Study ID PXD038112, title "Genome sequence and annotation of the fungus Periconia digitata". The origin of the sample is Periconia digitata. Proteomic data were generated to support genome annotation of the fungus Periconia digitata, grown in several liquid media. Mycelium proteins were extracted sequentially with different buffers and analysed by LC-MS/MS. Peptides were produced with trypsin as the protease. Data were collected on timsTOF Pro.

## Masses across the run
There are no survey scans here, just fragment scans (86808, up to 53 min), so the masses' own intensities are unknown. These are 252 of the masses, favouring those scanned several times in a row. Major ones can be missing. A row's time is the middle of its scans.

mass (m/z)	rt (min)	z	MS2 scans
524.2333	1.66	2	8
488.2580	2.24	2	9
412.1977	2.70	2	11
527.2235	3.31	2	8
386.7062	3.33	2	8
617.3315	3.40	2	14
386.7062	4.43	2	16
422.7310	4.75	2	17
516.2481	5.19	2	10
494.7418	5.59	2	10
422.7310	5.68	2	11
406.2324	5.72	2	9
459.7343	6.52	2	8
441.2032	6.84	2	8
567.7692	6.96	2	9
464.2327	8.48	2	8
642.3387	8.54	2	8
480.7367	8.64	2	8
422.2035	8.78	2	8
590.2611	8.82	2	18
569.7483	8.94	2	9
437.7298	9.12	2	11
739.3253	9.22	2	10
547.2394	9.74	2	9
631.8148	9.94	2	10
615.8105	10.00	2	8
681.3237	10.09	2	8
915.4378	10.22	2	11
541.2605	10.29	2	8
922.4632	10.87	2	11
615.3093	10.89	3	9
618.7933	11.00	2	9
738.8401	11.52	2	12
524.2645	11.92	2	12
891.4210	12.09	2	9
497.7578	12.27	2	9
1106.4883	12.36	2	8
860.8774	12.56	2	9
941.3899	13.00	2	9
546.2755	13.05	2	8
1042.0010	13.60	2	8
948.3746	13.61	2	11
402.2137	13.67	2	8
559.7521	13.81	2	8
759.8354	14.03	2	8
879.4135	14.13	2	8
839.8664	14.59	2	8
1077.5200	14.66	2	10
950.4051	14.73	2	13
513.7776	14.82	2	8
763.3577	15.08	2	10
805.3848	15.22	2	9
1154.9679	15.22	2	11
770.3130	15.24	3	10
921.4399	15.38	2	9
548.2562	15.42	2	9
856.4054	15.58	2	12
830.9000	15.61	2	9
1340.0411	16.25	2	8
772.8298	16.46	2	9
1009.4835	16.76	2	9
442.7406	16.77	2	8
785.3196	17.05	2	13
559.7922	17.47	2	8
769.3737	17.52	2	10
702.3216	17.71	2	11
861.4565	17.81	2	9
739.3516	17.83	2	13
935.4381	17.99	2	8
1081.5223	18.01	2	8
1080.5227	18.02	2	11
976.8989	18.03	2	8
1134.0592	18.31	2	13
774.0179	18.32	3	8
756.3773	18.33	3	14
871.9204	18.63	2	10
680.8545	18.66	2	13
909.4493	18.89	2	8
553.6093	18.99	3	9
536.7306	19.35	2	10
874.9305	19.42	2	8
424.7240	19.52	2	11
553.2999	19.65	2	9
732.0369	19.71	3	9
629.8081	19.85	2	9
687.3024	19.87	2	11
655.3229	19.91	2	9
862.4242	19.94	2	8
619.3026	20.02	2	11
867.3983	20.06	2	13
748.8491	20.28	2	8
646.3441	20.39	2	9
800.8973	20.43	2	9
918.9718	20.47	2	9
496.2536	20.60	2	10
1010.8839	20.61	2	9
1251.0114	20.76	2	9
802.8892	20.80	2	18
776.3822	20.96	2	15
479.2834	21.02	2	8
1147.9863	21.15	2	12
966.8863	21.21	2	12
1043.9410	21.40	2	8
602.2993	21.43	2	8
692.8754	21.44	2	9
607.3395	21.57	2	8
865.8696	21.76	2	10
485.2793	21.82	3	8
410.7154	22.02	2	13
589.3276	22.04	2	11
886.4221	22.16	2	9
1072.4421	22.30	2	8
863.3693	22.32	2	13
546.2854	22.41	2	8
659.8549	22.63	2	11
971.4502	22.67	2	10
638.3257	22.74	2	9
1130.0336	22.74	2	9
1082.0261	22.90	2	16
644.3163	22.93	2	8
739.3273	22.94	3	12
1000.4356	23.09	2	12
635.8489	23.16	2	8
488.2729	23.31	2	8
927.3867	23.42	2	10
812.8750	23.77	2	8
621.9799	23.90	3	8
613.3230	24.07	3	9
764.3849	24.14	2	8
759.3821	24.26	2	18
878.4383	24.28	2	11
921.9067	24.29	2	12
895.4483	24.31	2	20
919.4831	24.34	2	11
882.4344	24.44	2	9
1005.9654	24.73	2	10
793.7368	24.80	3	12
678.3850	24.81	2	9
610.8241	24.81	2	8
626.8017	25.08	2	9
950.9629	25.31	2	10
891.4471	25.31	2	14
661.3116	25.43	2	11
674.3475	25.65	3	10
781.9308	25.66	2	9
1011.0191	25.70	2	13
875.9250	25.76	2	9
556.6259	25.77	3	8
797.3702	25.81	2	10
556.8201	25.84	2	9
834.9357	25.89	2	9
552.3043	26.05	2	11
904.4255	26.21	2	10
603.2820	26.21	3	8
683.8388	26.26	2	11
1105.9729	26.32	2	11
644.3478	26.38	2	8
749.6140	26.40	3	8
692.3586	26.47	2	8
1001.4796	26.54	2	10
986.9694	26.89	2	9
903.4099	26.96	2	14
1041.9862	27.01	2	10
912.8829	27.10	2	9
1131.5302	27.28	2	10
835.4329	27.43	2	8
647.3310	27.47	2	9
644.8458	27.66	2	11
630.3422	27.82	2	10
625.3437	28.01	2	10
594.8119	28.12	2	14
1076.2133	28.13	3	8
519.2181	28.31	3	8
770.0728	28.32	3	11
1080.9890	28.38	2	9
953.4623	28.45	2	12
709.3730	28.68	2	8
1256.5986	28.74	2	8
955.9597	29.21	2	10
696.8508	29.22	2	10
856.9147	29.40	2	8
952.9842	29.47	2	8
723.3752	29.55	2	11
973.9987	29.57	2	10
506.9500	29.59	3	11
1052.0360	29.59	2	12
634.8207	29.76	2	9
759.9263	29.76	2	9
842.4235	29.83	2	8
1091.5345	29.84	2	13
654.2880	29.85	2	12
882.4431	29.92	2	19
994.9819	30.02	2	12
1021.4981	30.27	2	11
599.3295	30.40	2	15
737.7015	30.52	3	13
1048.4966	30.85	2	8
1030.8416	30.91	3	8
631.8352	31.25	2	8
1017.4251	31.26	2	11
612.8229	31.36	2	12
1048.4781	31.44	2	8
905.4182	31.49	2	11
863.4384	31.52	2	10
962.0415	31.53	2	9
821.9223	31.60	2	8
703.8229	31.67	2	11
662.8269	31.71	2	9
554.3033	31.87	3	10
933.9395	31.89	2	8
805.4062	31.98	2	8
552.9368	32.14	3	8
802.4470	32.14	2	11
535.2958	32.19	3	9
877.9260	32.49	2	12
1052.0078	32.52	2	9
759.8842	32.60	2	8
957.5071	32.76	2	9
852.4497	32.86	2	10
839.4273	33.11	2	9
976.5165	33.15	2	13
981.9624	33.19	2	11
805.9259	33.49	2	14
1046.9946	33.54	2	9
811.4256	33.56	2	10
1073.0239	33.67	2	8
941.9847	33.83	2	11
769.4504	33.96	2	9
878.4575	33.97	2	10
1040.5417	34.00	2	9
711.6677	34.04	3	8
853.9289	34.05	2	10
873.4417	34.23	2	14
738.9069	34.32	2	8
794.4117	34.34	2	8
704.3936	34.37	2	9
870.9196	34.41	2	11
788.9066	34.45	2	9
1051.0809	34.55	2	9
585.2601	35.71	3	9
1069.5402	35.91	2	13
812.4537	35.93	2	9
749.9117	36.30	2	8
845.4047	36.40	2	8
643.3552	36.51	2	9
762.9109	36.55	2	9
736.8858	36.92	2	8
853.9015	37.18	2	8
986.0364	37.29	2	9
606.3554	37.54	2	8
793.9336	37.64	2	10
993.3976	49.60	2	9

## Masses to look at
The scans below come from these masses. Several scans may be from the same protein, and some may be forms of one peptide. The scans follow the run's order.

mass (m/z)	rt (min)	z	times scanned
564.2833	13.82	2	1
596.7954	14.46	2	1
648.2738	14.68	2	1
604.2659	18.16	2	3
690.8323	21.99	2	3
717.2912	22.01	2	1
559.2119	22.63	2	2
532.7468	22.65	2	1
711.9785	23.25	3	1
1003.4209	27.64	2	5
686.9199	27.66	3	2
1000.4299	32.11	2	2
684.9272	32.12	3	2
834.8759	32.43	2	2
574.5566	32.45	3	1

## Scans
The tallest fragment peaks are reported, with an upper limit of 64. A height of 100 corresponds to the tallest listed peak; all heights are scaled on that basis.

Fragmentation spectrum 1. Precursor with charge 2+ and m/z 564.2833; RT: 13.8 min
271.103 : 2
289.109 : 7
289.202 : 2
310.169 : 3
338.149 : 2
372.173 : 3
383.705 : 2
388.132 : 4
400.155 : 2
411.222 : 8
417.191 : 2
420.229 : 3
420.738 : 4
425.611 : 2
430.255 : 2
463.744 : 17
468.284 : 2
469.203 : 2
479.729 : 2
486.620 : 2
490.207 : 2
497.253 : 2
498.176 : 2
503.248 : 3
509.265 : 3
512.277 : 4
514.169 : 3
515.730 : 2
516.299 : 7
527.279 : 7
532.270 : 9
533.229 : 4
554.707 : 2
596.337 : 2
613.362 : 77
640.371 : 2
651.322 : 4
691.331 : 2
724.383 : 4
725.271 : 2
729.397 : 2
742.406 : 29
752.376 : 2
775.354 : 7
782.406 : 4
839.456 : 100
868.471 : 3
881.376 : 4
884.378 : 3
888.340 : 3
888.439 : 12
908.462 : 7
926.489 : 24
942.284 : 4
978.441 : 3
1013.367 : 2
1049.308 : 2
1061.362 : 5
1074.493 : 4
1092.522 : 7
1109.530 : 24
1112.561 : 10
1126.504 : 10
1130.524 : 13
Peak annotations: 613.362: y5, 742.406: y6 +E, 839.456: y7 +P, 420.229: y7^2, 926.489: y8 +S, 463.744: y8^2, 289.109: b3 +SNS, 596.337: y5-NH3, 724.383: y6-H2O, 411.222: y7-H2O^2, 908.462: y8-H2O, 271.103: b3-H2O, 498.176: b5-NH3
Possible sequences:
1. SNSPEPEVIR - 0.80

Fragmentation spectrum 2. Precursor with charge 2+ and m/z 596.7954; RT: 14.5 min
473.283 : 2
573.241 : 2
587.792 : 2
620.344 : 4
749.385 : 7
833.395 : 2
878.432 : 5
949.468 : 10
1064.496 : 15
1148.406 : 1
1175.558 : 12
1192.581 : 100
Peak annotations: 473.283: y4, 620.344: y5 +F, 749.385: y6 +E, 878.432: y7 +E, 949.468: y8 +A, 1064.496: y9 +D, 573.241: b5, 833.395: b7 +FL, 587.792: p-H2O^2, 1192.581: p
Possible sequences:
1. KDAEEFLANR - 0.99

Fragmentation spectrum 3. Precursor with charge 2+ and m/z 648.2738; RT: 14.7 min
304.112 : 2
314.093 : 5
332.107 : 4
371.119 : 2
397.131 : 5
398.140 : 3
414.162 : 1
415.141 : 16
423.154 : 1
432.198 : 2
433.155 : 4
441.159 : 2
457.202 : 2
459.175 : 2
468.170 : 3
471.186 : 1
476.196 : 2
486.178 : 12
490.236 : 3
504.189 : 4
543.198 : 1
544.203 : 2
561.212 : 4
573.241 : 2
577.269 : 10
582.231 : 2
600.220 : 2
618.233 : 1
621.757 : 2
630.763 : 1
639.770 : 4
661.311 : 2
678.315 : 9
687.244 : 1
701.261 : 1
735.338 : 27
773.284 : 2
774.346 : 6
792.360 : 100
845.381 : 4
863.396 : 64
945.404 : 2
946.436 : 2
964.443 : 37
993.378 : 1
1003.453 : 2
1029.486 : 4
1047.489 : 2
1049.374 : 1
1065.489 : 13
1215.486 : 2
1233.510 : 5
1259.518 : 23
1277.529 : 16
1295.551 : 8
Peak annotations: 490.236: y3 +WER, 577.269: y4 +S, 678.315: y5 +T, 735.338: y6 +G, 792.360: y7 +G, 863.396: y8 +A, 432.198: y8^2, 964.443: y9 +T, 1065.489: y10 +T, 332.107: b3 +DDT, 433.155: b4 +T, 504.189: b5 +A, 561.212: b6 +G, 618.233: b7 +G, 774.346: y7-H2O, 845.381: y8-H2O, 946.436: y9-H2O, 1047.489: y10-H2O, 314.093: b3-H2O, 415.141: b4-H2O, 486.178: b5-H2O, 543.198: b6-H2O, 600.220: b7-H2O, 304.112: a3, 476.196: a5, 1295.551: p
Possible sequences:
1. DDTTAGGTSWER - 0.99

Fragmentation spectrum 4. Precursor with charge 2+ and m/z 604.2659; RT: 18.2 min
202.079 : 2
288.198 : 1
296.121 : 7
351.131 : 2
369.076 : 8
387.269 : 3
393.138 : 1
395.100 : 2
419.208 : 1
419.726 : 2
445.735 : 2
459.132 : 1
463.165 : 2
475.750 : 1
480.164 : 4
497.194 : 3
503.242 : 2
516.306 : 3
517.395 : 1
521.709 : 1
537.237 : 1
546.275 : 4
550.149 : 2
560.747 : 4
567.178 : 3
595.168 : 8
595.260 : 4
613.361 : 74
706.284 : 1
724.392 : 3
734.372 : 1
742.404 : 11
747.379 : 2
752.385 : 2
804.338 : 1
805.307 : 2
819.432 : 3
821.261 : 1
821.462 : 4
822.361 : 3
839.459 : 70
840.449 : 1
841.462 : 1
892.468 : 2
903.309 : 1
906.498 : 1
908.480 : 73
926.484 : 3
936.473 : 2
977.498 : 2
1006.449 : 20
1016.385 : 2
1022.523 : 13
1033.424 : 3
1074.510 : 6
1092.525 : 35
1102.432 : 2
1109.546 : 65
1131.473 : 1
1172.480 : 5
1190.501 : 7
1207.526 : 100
Peak annotations: 288.198: y2 +IR, 387.269: y3 +V, 516.306: y4 +E, 613.361: y5 +P, 742.404: y6 +E, 839.459: y7 +P, 1006.449: y8 +S(+79.97), 560.747: y9^2 +N, 202.079: b2 +SN, 369.076: b3 +S(+79.97), 595.168: b5 +PE, 821.261: b7 +PE, 1033.424: b9 +VI, 724.392: y6-H2O, 908.480: y8-H3PO4, 1022.523: y9-H3PO4, 497.194: b5-H3PO4, 822.361: b8-H3PO4, 903.309: b8-NH3, 1016.385: b9-NH3, 567.178: a5, 595.260: p-H2O^2, 1207.526: p
Possible sequences:
1. SNS(+79.97)PEPEVIR - 0.99

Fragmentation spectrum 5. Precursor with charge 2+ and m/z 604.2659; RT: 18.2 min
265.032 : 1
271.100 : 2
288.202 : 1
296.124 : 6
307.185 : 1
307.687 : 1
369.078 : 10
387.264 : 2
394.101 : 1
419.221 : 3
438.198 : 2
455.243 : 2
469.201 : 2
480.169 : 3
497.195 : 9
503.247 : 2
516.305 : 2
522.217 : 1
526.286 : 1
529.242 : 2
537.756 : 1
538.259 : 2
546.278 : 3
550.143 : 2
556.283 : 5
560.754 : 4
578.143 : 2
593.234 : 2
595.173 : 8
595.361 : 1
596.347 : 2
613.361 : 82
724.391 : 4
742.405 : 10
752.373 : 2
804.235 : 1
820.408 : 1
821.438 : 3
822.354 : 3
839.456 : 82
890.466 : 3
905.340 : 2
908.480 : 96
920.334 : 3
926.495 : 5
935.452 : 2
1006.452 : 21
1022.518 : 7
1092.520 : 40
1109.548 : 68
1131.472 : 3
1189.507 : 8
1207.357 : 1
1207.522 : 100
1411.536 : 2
The same precursor as scan 4 and at about the same time. Shared peaks include scan 4's y2, y3, y4, y5, y6, y7, y8 and y9^2.
Peak annotations: 288.202: y2 +IR, 387.264: y3 +V, 516.305: y4 +E, 613.361: y5 +P, 307.185: y5^2, 742.405: y6 +E, 839.456: y7 +P, 1006.452: y8 +S(+79.97), 560.754: y9^2 +N, 369.078: b3 +SNS(+79.97), 595.173: b5 +PE, 920.334: b8 +PEV, 724.391: y6-H2O, 821.438: y7-H2O, 908.480: y8-H3PO4, 1022.518: y9-H3PO4, 271.100: b3-H3PO4, 497.195: b5-H3PO4, 578.143: b5-NH3, 804.235: b7-NH3, 822.354: b8-H3PO4, 1207.522: p, 394.101: int(S(+79.97)PE)
Possible sequences:
1. SNS(+79.97)PEPEVIR - 0.99

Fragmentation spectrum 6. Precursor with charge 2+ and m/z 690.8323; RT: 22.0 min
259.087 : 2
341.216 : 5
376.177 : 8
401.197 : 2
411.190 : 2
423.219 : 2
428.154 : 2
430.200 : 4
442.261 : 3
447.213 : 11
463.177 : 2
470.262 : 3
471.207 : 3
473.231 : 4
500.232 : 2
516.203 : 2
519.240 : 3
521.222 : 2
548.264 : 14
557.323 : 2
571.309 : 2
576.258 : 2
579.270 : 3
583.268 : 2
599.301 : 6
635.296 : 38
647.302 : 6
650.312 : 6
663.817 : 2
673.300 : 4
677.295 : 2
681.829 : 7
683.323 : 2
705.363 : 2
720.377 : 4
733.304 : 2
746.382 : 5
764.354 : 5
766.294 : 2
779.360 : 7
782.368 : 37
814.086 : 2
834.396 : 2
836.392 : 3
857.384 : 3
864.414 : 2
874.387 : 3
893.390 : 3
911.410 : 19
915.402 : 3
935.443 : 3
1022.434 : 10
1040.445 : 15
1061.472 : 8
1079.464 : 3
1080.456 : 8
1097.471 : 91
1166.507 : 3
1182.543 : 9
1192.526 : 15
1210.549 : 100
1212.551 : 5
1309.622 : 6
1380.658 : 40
Peak annotations: 376.177: y3 +NDK, 447.213: y4 +A, 548.264: y5 +T, 635.296: y6 +S, 782.368: y7 +F, 911.410: y8 +E, 1040.445: y9 +E, 1097.471: y10 +G, 1210.549: y11 +L, 1309.622: y12 +V, 341.216: b4, 470.262: b5 +E, 599.301: b6 +E, 746.382: b7 +F, 430.200: y4-NH3, 764.354: y7-H2O, 893.390: y8-H2O, 1022.434: y9-H2O, 1079.464: y10-H2O, 1080.456: y10-NH3, 1192.526: y11-H2O, 442.261: a5, 571.309: a6, 681.829: p-H2O^2, 1380.658: p, 463.177: int(GEEF)
Possible sequences:
1. AVLGEEFSTANDK - 0.99

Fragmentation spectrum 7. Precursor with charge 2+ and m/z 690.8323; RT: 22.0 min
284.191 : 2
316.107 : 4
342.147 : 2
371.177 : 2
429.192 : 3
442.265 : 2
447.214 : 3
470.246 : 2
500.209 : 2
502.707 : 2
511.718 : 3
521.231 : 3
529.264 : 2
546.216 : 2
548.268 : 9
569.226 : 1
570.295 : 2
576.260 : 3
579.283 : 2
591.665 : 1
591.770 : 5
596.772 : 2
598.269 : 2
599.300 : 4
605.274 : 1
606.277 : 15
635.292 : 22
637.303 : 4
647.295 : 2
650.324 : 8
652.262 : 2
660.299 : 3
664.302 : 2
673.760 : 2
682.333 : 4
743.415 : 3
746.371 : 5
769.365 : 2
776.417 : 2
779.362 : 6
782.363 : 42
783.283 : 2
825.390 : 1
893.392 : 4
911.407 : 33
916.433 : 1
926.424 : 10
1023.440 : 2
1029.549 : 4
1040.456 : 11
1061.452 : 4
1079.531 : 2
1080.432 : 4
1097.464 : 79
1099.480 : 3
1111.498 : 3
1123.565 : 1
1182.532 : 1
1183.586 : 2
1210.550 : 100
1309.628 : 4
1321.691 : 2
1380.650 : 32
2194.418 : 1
Same precursor as scan 6 and at about the same time. Recurring here: scan 6's y5, y6, y7, y8, y9, y10, y11 and y12.
Peak annotations: 447.214: y4, 548.268: y5 +T, 635.292: y6 +S, 782.363: y7 +F, 911.407: y8 +E, 1040.456: y9 +E, 1097.464: y10 +G, 1210.550: y11 +L, 1309.628: y12 +V, 284.191: b3 +AVL, 599.300: b6 +GEE, 746.371: b7 +F, 893.392: y8-H2O, 1023.440: y9-NH3, 511.718: y9-H2O^2, 1080.432: y10-NH3, 596.772: y11-H2O^2, 916.433: b9-H2O, 682.333: p-NH3^2, 1380.650: p, 429.192: int(LGEE)
Possible sequences:
1. AVLGEEFSTANDK - 0.99

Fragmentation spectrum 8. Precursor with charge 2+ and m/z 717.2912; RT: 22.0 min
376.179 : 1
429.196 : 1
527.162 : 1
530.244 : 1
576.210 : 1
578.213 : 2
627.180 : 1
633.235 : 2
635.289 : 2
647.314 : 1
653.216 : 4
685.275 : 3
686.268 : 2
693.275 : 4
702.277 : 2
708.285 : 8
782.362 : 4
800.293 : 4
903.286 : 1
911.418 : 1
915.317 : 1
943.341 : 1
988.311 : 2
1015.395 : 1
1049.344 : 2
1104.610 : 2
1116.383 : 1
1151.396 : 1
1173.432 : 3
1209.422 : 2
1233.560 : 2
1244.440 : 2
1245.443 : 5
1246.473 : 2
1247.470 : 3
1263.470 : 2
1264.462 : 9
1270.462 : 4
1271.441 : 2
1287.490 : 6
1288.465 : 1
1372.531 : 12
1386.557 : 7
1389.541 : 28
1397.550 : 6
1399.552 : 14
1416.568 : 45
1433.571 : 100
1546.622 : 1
Peak annotations: 376.179: y3 +NDK, 635.289: y6 +STA, 782.362: y7 +F, 911.418: y8 +E, 1263.470: y11 +LGE(+52.91), 1287.490: b12, 1245.443: y11-H2O, 1270.462: b12-NH3, 708.285: p-H2O^2, 1433.571: p
Possible sequences:
1. AVLGEEFSTANDK and an iron(III) ion in place of three protons (+52.911 Da), position not fixed by the fragments - 0.40

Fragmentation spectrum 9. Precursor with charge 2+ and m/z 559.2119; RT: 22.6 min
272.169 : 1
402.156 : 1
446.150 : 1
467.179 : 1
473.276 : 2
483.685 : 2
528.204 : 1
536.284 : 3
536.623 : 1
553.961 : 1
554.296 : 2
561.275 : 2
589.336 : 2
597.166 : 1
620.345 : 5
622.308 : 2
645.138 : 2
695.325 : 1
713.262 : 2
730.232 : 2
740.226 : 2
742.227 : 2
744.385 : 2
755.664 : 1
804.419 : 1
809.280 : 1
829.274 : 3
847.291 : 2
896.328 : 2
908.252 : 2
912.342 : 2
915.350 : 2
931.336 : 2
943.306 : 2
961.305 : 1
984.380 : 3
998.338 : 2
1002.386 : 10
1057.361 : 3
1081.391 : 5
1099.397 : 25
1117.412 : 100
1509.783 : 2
Peak annotations: 473.276: y4, 620.345: y5 +F, 931.336: y7 +E(+52.91)E, 1002.386: y8 +A, 645.138: b5, 829.274: b7 +LA, 943.306: b8 +N, 984.380: y8-H2O, 1117.412: p
Possible sequences:
1. DAEEFLANR and an iron(III) ion in place of three protons (+52.911 Da), position not fixed by the fragments - 0.40

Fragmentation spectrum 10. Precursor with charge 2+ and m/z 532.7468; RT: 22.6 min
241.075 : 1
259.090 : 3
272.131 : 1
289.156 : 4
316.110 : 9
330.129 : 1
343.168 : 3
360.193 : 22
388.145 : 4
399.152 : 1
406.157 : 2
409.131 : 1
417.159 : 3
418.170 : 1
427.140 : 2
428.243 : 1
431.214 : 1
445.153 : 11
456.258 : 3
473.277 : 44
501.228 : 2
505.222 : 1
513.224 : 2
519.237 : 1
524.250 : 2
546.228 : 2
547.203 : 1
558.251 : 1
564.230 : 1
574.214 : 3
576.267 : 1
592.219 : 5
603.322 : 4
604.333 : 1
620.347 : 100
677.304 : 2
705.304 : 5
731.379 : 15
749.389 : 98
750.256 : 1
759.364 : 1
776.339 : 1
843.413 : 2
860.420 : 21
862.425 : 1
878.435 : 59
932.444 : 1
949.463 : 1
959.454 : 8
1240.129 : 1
Compared with scan 2, this peptide measures about 128.10 Da lighter. The peaks in common include scan 2's y4, y5, y6, y7 and y8. Shifted by that mass: scan 2's b5 to 445.153 (b4 here), b7 to 705.304 (b6 here).
Peak annotations: 289.156: y2 +NR, 360.193: y3 +A, 473.277: y4 +L, 620.347: y5 +F, 749.389: y6 +E, 878.435: y7 +E, 949.463: y8 +A, 316.110: b3 +DAE, 445.153: b4 +E, 592.219: b5 +F, 705.304: b6 +L, 776.339: b7 +A, 272.131: y2-NH3, 343.168: y3-NH3, 456.258: y4-NH3, 603.322: y5-NH3, 731.379: y6-H2O, 860.420: y7-H2O, 932.444: y8-NH3, 427.140: b4-H2O, 574.214: b5-H2O, 417.159: a4, 677.304: a6, 259.090: int(EE), 330.129: int(AEE), 388.145: int(EEF-H2O), 406.157: int(EEF), 519.237: int(EEFL)
Possible sequences:
1. DAEEFLANR - 0.99

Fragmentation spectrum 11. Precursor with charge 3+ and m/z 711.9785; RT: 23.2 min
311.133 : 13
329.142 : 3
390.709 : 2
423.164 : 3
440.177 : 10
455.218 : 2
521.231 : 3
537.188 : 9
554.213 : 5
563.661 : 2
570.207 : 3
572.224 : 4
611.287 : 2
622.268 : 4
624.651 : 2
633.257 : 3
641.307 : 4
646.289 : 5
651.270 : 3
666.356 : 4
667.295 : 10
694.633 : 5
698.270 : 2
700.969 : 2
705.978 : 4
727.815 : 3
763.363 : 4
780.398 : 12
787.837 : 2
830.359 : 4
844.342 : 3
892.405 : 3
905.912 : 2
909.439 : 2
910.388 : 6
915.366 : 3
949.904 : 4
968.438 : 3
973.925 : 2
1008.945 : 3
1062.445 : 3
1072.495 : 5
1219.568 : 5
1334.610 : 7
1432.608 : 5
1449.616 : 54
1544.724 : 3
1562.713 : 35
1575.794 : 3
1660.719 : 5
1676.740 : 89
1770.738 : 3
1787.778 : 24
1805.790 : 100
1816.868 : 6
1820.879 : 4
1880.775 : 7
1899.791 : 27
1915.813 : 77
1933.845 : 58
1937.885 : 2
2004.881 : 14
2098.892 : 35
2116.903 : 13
Peak annotations: 666.356: y5, 780.398: y6 +N, 390.709: y6^2, 909.439: y7 +E, 455.218: y7^2, 1072.495: y8 +Y, 1219.568: y9 +F, 1334.610: y10 +D, 1449.616: y11 +D, 1562.713: y12 +I, 1676.740: y13 +N, 1805.790: y14 +E, 1933.845: y15 +Q, 2004.881: y16 +A, 329.142: b3 +EAQ, 572.224: b5 +EN, 915.366: b8 +IDD, 1062.445: b9 +F, 763.363: y6-NH3, 892.405: y7-NH3, 1432.608: y11-NH3, 1544.724: y12-H2O, 830.359: y13-NH3^2, 1787.778: y14-H2O, 1915.813: y15-H2O, 311.133: b3-H2O, 440.177: b4-H2O, 554.213: b5-H2O, 667.295: b6-H2O, 705.978: p-H2O^3
Possible sequences:
1. EAQENIDDFYENYNNKK - 0.99

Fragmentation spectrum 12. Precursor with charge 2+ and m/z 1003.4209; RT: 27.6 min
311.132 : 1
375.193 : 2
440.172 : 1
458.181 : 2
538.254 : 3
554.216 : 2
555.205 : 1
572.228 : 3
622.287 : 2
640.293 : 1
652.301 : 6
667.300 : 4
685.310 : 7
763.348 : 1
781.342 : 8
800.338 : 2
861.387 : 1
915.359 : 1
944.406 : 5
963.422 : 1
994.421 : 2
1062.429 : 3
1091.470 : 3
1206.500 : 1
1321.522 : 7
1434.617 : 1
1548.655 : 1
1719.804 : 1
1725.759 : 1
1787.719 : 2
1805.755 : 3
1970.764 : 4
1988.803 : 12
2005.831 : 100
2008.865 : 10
Against scan 11, the neutral mass is about 128.09 Da lighter. The peaks in common include that scan's b5, b8 and b9. Shifted by that mass: that scan's y6 to 652.301 (y5 here), y7 to 781.342 (y6 here), y8 to 944.406 (y7 here), y9 to 1091.470 (y8 here), y10 to 1206.500 (y9 here).
Peak annotations: 375.193: y3 +NNK, 538.254: y4 +Y, 652.301: y5 +N, 781.342: y6 +E, 944.406: y7 +Y, 1091.470: y8 +F, 1206.500: y9 +D, 1321.522: y10 +D, 1434.617: y11 +I, 1548.655: y12 +N, 1805.755: y14 +QE, 458.181: b4, 572.228: b5 +N, 685.310: b6 +I, 800.338: b7 +D, 915.359: b8 +D, 1062.429: b9 +F, 1787.719: y14-H2O, 311.132: b3-H2O, 440.172: b4-H2O, 554.216: b5-H2O, 555.205: b5-NH3, 667.300: b6-H2O, 994.421: p-H2O^2, 2005.831: p
Possible sequences:
1. EAQENIDDFYENYNNK - 0.99

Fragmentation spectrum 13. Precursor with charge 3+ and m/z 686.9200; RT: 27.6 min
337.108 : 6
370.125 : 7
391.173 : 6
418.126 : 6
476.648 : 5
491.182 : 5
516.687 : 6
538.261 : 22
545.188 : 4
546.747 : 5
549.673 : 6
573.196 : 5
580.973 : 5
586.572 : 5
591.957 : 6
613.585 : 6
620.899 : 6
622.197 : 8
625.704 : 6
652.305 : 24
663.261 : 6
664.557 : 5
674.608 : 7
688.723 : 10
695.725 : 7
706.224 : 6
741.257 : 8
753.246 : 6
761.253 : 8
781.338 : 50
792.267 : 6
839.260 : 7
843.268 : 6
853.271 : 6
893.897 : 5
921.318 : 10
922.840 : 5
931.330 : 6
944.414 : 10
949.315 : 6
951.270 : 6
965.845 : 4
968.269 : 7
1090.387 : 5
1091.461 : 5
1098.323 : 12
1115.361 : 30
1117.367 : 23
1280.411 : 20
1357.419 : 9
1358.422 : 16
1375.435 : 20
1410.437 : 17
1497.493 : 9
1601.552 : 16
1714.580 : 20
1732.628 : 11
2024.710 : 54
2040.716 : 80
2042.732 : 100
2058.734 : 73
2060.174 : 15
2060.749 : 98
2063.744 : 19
Peak annotations: 538.261: y4, 652.305: y5 +N, 781.338: y6 +E, 391.173: y6^2, 944.414: y7 +Y, 1091.461: y8 +F, 1601.552: y12, 968.269: b8, 1115.361: b9 +F, 1357.419: y10-NH3, 792.267: y12-H2O^2, 921.318: y14-NH3^2, 951.270: b8-NH3, 1098.323: b9-NH3, 2058.734: p
Possible sequences:
1. EAQENIDDFYENYNNK, carrying an iron(III) ion in place of three protons (+52.911 Da) at an undetermined site - 0.40

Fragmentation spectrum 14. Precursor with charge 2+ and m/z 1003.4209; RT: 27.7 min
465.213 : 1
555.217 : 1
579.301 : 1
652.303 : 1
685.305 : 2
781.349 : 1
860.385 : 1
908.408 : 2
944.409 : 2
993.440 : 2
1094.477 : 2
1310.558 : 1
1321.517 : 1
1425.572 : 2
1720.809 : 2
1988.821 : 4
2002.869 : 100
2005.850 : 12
The same precursor as scan 12 and at about the same time. Shared peaks include scan 12's b6, y5, y6, y7 and y10.
Peak annotations: 652.303: y5, 781.349: y6 +E, 944.409: y7 +Y, 1321.517: y10 +DDF, 685.305: b6
Possible sequences:
1. EAQENIDDFYENYNNK - 0.90

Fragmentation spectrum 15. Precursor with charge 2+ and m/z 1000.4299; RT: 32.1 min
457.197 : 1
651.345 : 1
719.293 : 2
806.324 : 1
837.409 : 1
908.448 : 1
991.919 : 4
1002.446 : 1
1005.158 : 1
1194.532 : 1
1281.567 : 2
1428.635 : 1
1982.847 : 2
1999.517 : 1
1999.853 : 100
Peak annotations: 651.345: y5, 837.409: y7 +DA, 908.448: y8 +A, 1194.532: y11 +GDN, 1281.567: y12 +S, 1428.635: y13 +F, 457.197: b5, 719.293: b7 +DF, 806.324: b8 +S, 991.919: p-NH3^2, 1999.853: p
Possible sequences:
1. GDGNIDFSGDNADASFLER - 0.90

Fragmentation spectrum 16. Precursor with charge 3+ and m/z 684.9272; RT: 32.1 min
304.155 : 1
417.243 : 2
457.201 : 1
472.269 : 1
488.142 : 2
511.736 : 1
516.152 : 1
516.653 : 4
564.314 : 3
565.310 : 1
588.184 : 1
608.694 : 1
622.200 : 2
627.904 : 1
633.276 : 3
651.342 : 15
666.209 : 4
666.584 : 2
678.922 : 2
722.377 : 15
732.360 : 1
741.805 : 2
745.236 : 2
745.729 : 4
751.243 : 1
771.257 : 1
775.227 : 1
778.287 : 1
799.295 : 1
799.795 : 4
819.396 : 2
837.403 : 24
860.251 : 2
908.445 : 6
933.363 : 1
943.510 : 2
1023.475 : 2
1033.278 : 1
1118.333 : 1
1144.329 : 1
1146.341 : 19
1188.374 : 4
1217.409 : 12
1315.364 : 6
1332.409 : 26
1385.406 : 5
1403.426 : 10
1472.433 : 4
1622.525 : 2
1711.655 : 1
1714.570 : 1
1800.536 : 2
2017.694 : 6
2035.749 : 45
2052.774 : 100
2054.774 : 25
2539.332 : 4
Peak annotations: 304.155: y2 +ER, 417.243: y3 +L, 564.314: y4 +F, 651.342: y5 +S, 722.377: y6 +A, 837.403: y7 +D, 908.445: y8 +A, 457.201: b5, 819.396: y7-H2O, 1385.406: b14-NH3, 1472.433: b15-NH3, 678.922: p-H2O^3, 2052.774: p
Possible sequences:
1. GDGNIDFSGDNADASFLER with an iron(III) ion in place of three protons (+52.911 Da); the site is not settled - 0.40

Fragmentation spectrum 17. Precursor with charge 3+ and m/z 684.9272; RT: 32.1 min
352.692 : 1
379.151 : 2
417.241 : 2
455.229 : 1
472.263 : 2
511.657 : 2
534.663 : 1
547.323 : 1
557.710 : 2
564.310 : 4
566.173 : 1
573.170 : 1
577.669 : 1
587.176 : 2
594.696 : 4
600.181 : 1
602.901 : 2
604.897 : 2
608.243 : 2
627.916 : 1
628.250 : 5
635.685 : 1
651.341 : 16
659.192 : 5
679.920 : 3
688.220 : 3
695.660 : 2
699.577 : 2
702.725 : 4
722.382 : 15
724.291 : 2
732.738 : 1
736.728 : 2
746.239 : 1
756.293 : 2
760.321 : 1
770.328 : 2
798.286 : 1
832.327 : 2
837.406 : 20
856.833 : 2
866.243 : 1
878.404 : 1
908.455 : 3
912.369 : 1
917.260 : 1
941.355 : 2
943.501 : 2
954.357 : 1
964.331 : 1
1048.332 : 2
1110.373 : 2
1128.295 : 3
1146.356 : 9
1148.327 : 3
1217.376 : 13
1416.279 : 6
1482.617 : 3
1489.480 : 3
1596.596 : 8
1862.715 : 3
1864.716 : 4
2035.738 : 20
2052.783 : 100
Peak annotations: 417.241: y3 +LER, 564.310: y4 +F, 651.341: y5 +S, 722.382: y6 +A, 837.406: y7 +D, 908.455: y8 +A, 1596.596: y14, 912.369: y16^2 +NI, 1489.480: b15, 352.692: y6-H2O^2, 1862.715: y17-H2O, 1128.295: b11-NH3, 2052.783: p
Possible sequences:
1. GDGNIDFSGDNADASFLER + an iron(III) ion in place of three protons (+52.911 Da) (site open) - 0.40

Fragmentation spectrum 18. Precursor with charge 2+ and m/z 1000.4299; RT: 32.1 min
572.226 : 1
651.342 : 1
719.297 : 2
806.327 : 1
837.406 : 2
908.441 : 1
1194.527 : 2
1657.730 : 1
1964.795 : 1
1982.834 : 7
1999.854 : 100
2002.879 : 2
The same precursor as scan 15 and at about the same time. Recurring here: that scan's b7, b8, y5, y7, y8 and y11.
Peak annotations: 651.342: y5, 837.406: y7 +DA, 908.441: y8 +A, 1194.527: y11 +GDN, 572.226: b6, 719.297: b7 +F, 806.327: b8 +S, 1999.854: p
Possible sequences:
1. GDGNIDFSGDNADASFLER - 0.90

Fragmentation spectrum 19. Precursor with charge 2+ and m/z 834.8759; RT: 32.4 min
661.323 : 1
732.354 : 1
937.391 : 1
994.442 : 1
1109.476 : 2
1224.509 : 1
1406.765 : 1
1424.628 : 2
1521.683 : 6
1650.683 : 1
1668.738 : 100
Peak annotations: 661.323: y6, 732.354: y7 +A, 994.442: y9 +FD, 1109.476: y10 +D, 1224.509: y11 +D, 1424.628: y13 +SL, 1521.683: y14 +P, 937.391: b8, 1668.738: p
Possible sequences:
1. FPSLDDFDAGQTEAR - 0.90

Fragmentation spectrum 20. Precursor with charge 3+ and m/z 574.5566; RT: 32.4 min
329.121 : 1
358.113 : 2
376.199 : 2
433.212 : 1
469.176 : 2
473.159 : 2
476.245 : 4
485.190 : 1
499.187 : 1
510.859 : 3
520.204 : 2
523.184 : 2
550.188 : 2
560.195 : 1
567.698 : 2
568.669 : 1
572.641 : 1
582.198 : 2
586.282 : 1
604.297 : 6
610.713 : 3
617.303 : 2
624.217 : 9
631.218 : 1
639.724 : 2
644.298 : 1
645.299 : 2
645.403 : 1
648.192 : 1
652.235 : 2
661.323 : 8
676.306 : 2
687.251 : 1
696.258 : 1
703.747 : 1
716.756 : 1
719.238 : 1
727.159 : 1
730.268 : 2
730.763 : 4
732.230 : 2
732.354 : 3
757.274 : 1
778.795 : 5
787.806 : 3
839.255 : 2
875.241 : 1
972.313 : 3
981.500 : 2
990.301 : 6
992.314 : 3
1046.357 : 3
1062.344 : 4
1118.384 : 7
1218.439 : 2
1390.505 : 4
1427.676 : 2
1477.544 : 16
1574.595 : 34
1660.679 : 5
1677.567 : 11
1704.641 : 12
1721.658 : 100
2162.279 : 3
Against scan 19, the neutral mass is about 52.91 Da heavier. Recurring here: scan 19's y6 and y7. Shifted by that mass: scan 19's b8 to 990.301, y13 to 1477.544, y14 to 1574.595.
Peak annotations: 476.245: y4, 604.297: y5 +Q, 661.323: y6 +G, 732.354: y7 +A, 1390.505: y12, 1477.544: y13 +S, 1574.595: y14 +P, 787.806: y14^2, 990.301: b8, 1118.384: b10 +AG, 644.298: y6-NH3, 687.251: y12-NH3^2, 730.268: y13-H2O^2, 730.763: y13-NH3^2, 778.795: y14-H2O^2, 972.313: b8-H2O, 1721.658: p
Possible sequences:
1. FPSLDDFDAGQTEAR, carrying an iron(III) ion in place of three protons (+52.911 Da) at an undetermined site - 0.90

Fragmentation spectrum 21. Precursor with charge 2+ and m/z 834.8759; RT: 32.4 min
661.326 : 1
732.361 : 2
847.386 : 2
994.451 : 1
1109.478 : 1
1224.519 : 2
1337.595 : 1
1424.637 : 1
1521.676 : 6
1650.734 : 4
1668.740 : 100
Same precursor as scan 19 and at about the same time. Recurring here: that scan's y6, y7, y9, y10, y11, y13 and y14.
Peak annotations: 661.326: y6, 732.361: y7 +A, 847.386: y8 +D, 994.451: y9 +F, 1109.478: y10 +D, 1224.519: y11 +D, 1337.595: y12 +L, 1424.637: y13 +S, 1521.676: y14 +P, 1668.740: p
Possible sequences:
1. FPSLDDFDAGQTEAR - 0.90

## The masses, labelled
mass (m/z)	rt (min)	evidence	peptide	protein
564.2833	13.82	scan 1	SNSPEPEVIR (uncertain)	Clathrin light chain (A0A9W4XUE6), if the peptide is right
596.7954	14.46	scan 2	KDAEEFLANR	Clathrin light chain (A0A9W4XUE6)
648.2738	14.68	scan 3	DDTTAGGTSWER	Clathrin light chain (A0A9W4XUE6)
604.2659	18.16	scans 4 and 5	SNS(+79.97)PEPEVIR	Clathrin light chain (A0A9W4XUE6)
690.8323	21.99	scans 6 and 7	AVLGEEFSTANDK	Clathrin light chain (A0A9W4XUE6)
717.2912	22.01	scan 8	AVLGEEFSTANDK plus an iron(III) ion in place of three protons (+52.911 Da), site not determined (only a guess)	Clathrin light chain (A0A9W4XUE6), if the peptide is right
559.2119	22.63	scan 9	DAEEFLANR and an iron(III) ion in place of three protons (+52.911 Da), position not fixed by the fragments (only a guess)	Clathrin light chain (A0A9W4XUE6), if the peptide is right
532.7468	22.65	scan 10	DAEEFLANR	Clathrin light chain (A0A9W4XUE6)
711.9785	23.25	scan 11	EAQENIDDFYENYNNKK	Clathrin light chain (A0A9W4XUE6)
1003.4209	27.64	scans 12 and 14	EAQENIDDFYENYNNK	Clathrin light chain (A0A9W4XUE6)
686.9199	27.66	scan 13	EAQENIDDFYENYNNK + an iron(III) ion in place of three protons (+52.911 Da) (site open) (only a guess)	Clathrin light chain (A0A9W4XUE6), if the peptide is right
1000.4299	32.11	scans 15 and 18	GDGNIDFSGDNADASFLER	Clathrin light chain (A0A9W4XUE6)
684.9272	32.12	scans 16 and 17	GDGNIDFSGDNADASFLER and an iron(III) ion in place of three protons (+52.911 Da), position not fixed by the fragments (only a guess)	Clathrin light chain (A0A9W4XUE6), if the peptide is right
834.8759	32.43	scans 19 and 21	FPSLDDFDAGQTEAR	Clathrin light chain (A0A9W4XUE6)
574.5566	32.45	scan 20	FPSLDDFDAGQTEAR with an iron(III) ion in place of three protons (+52.911 Da); the site is not settled	Clathrin light chain (A0A9W4XUE6)

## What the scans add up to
- Scans 2, 3, 4, 5, 6, 7, 10, 11, 12, 14, 15, 18, 19, 20 and 21: 9 peptides of Clathrin light chain (PDIGIT_LOCUS14218, A0A9W4XUE6). These scans cover residues 5-38, 41-53, 124-133, 160-176 and 185-206 of its 249 residues. Scans 1, 8, 9, 13, 16 and 17 may belong here too.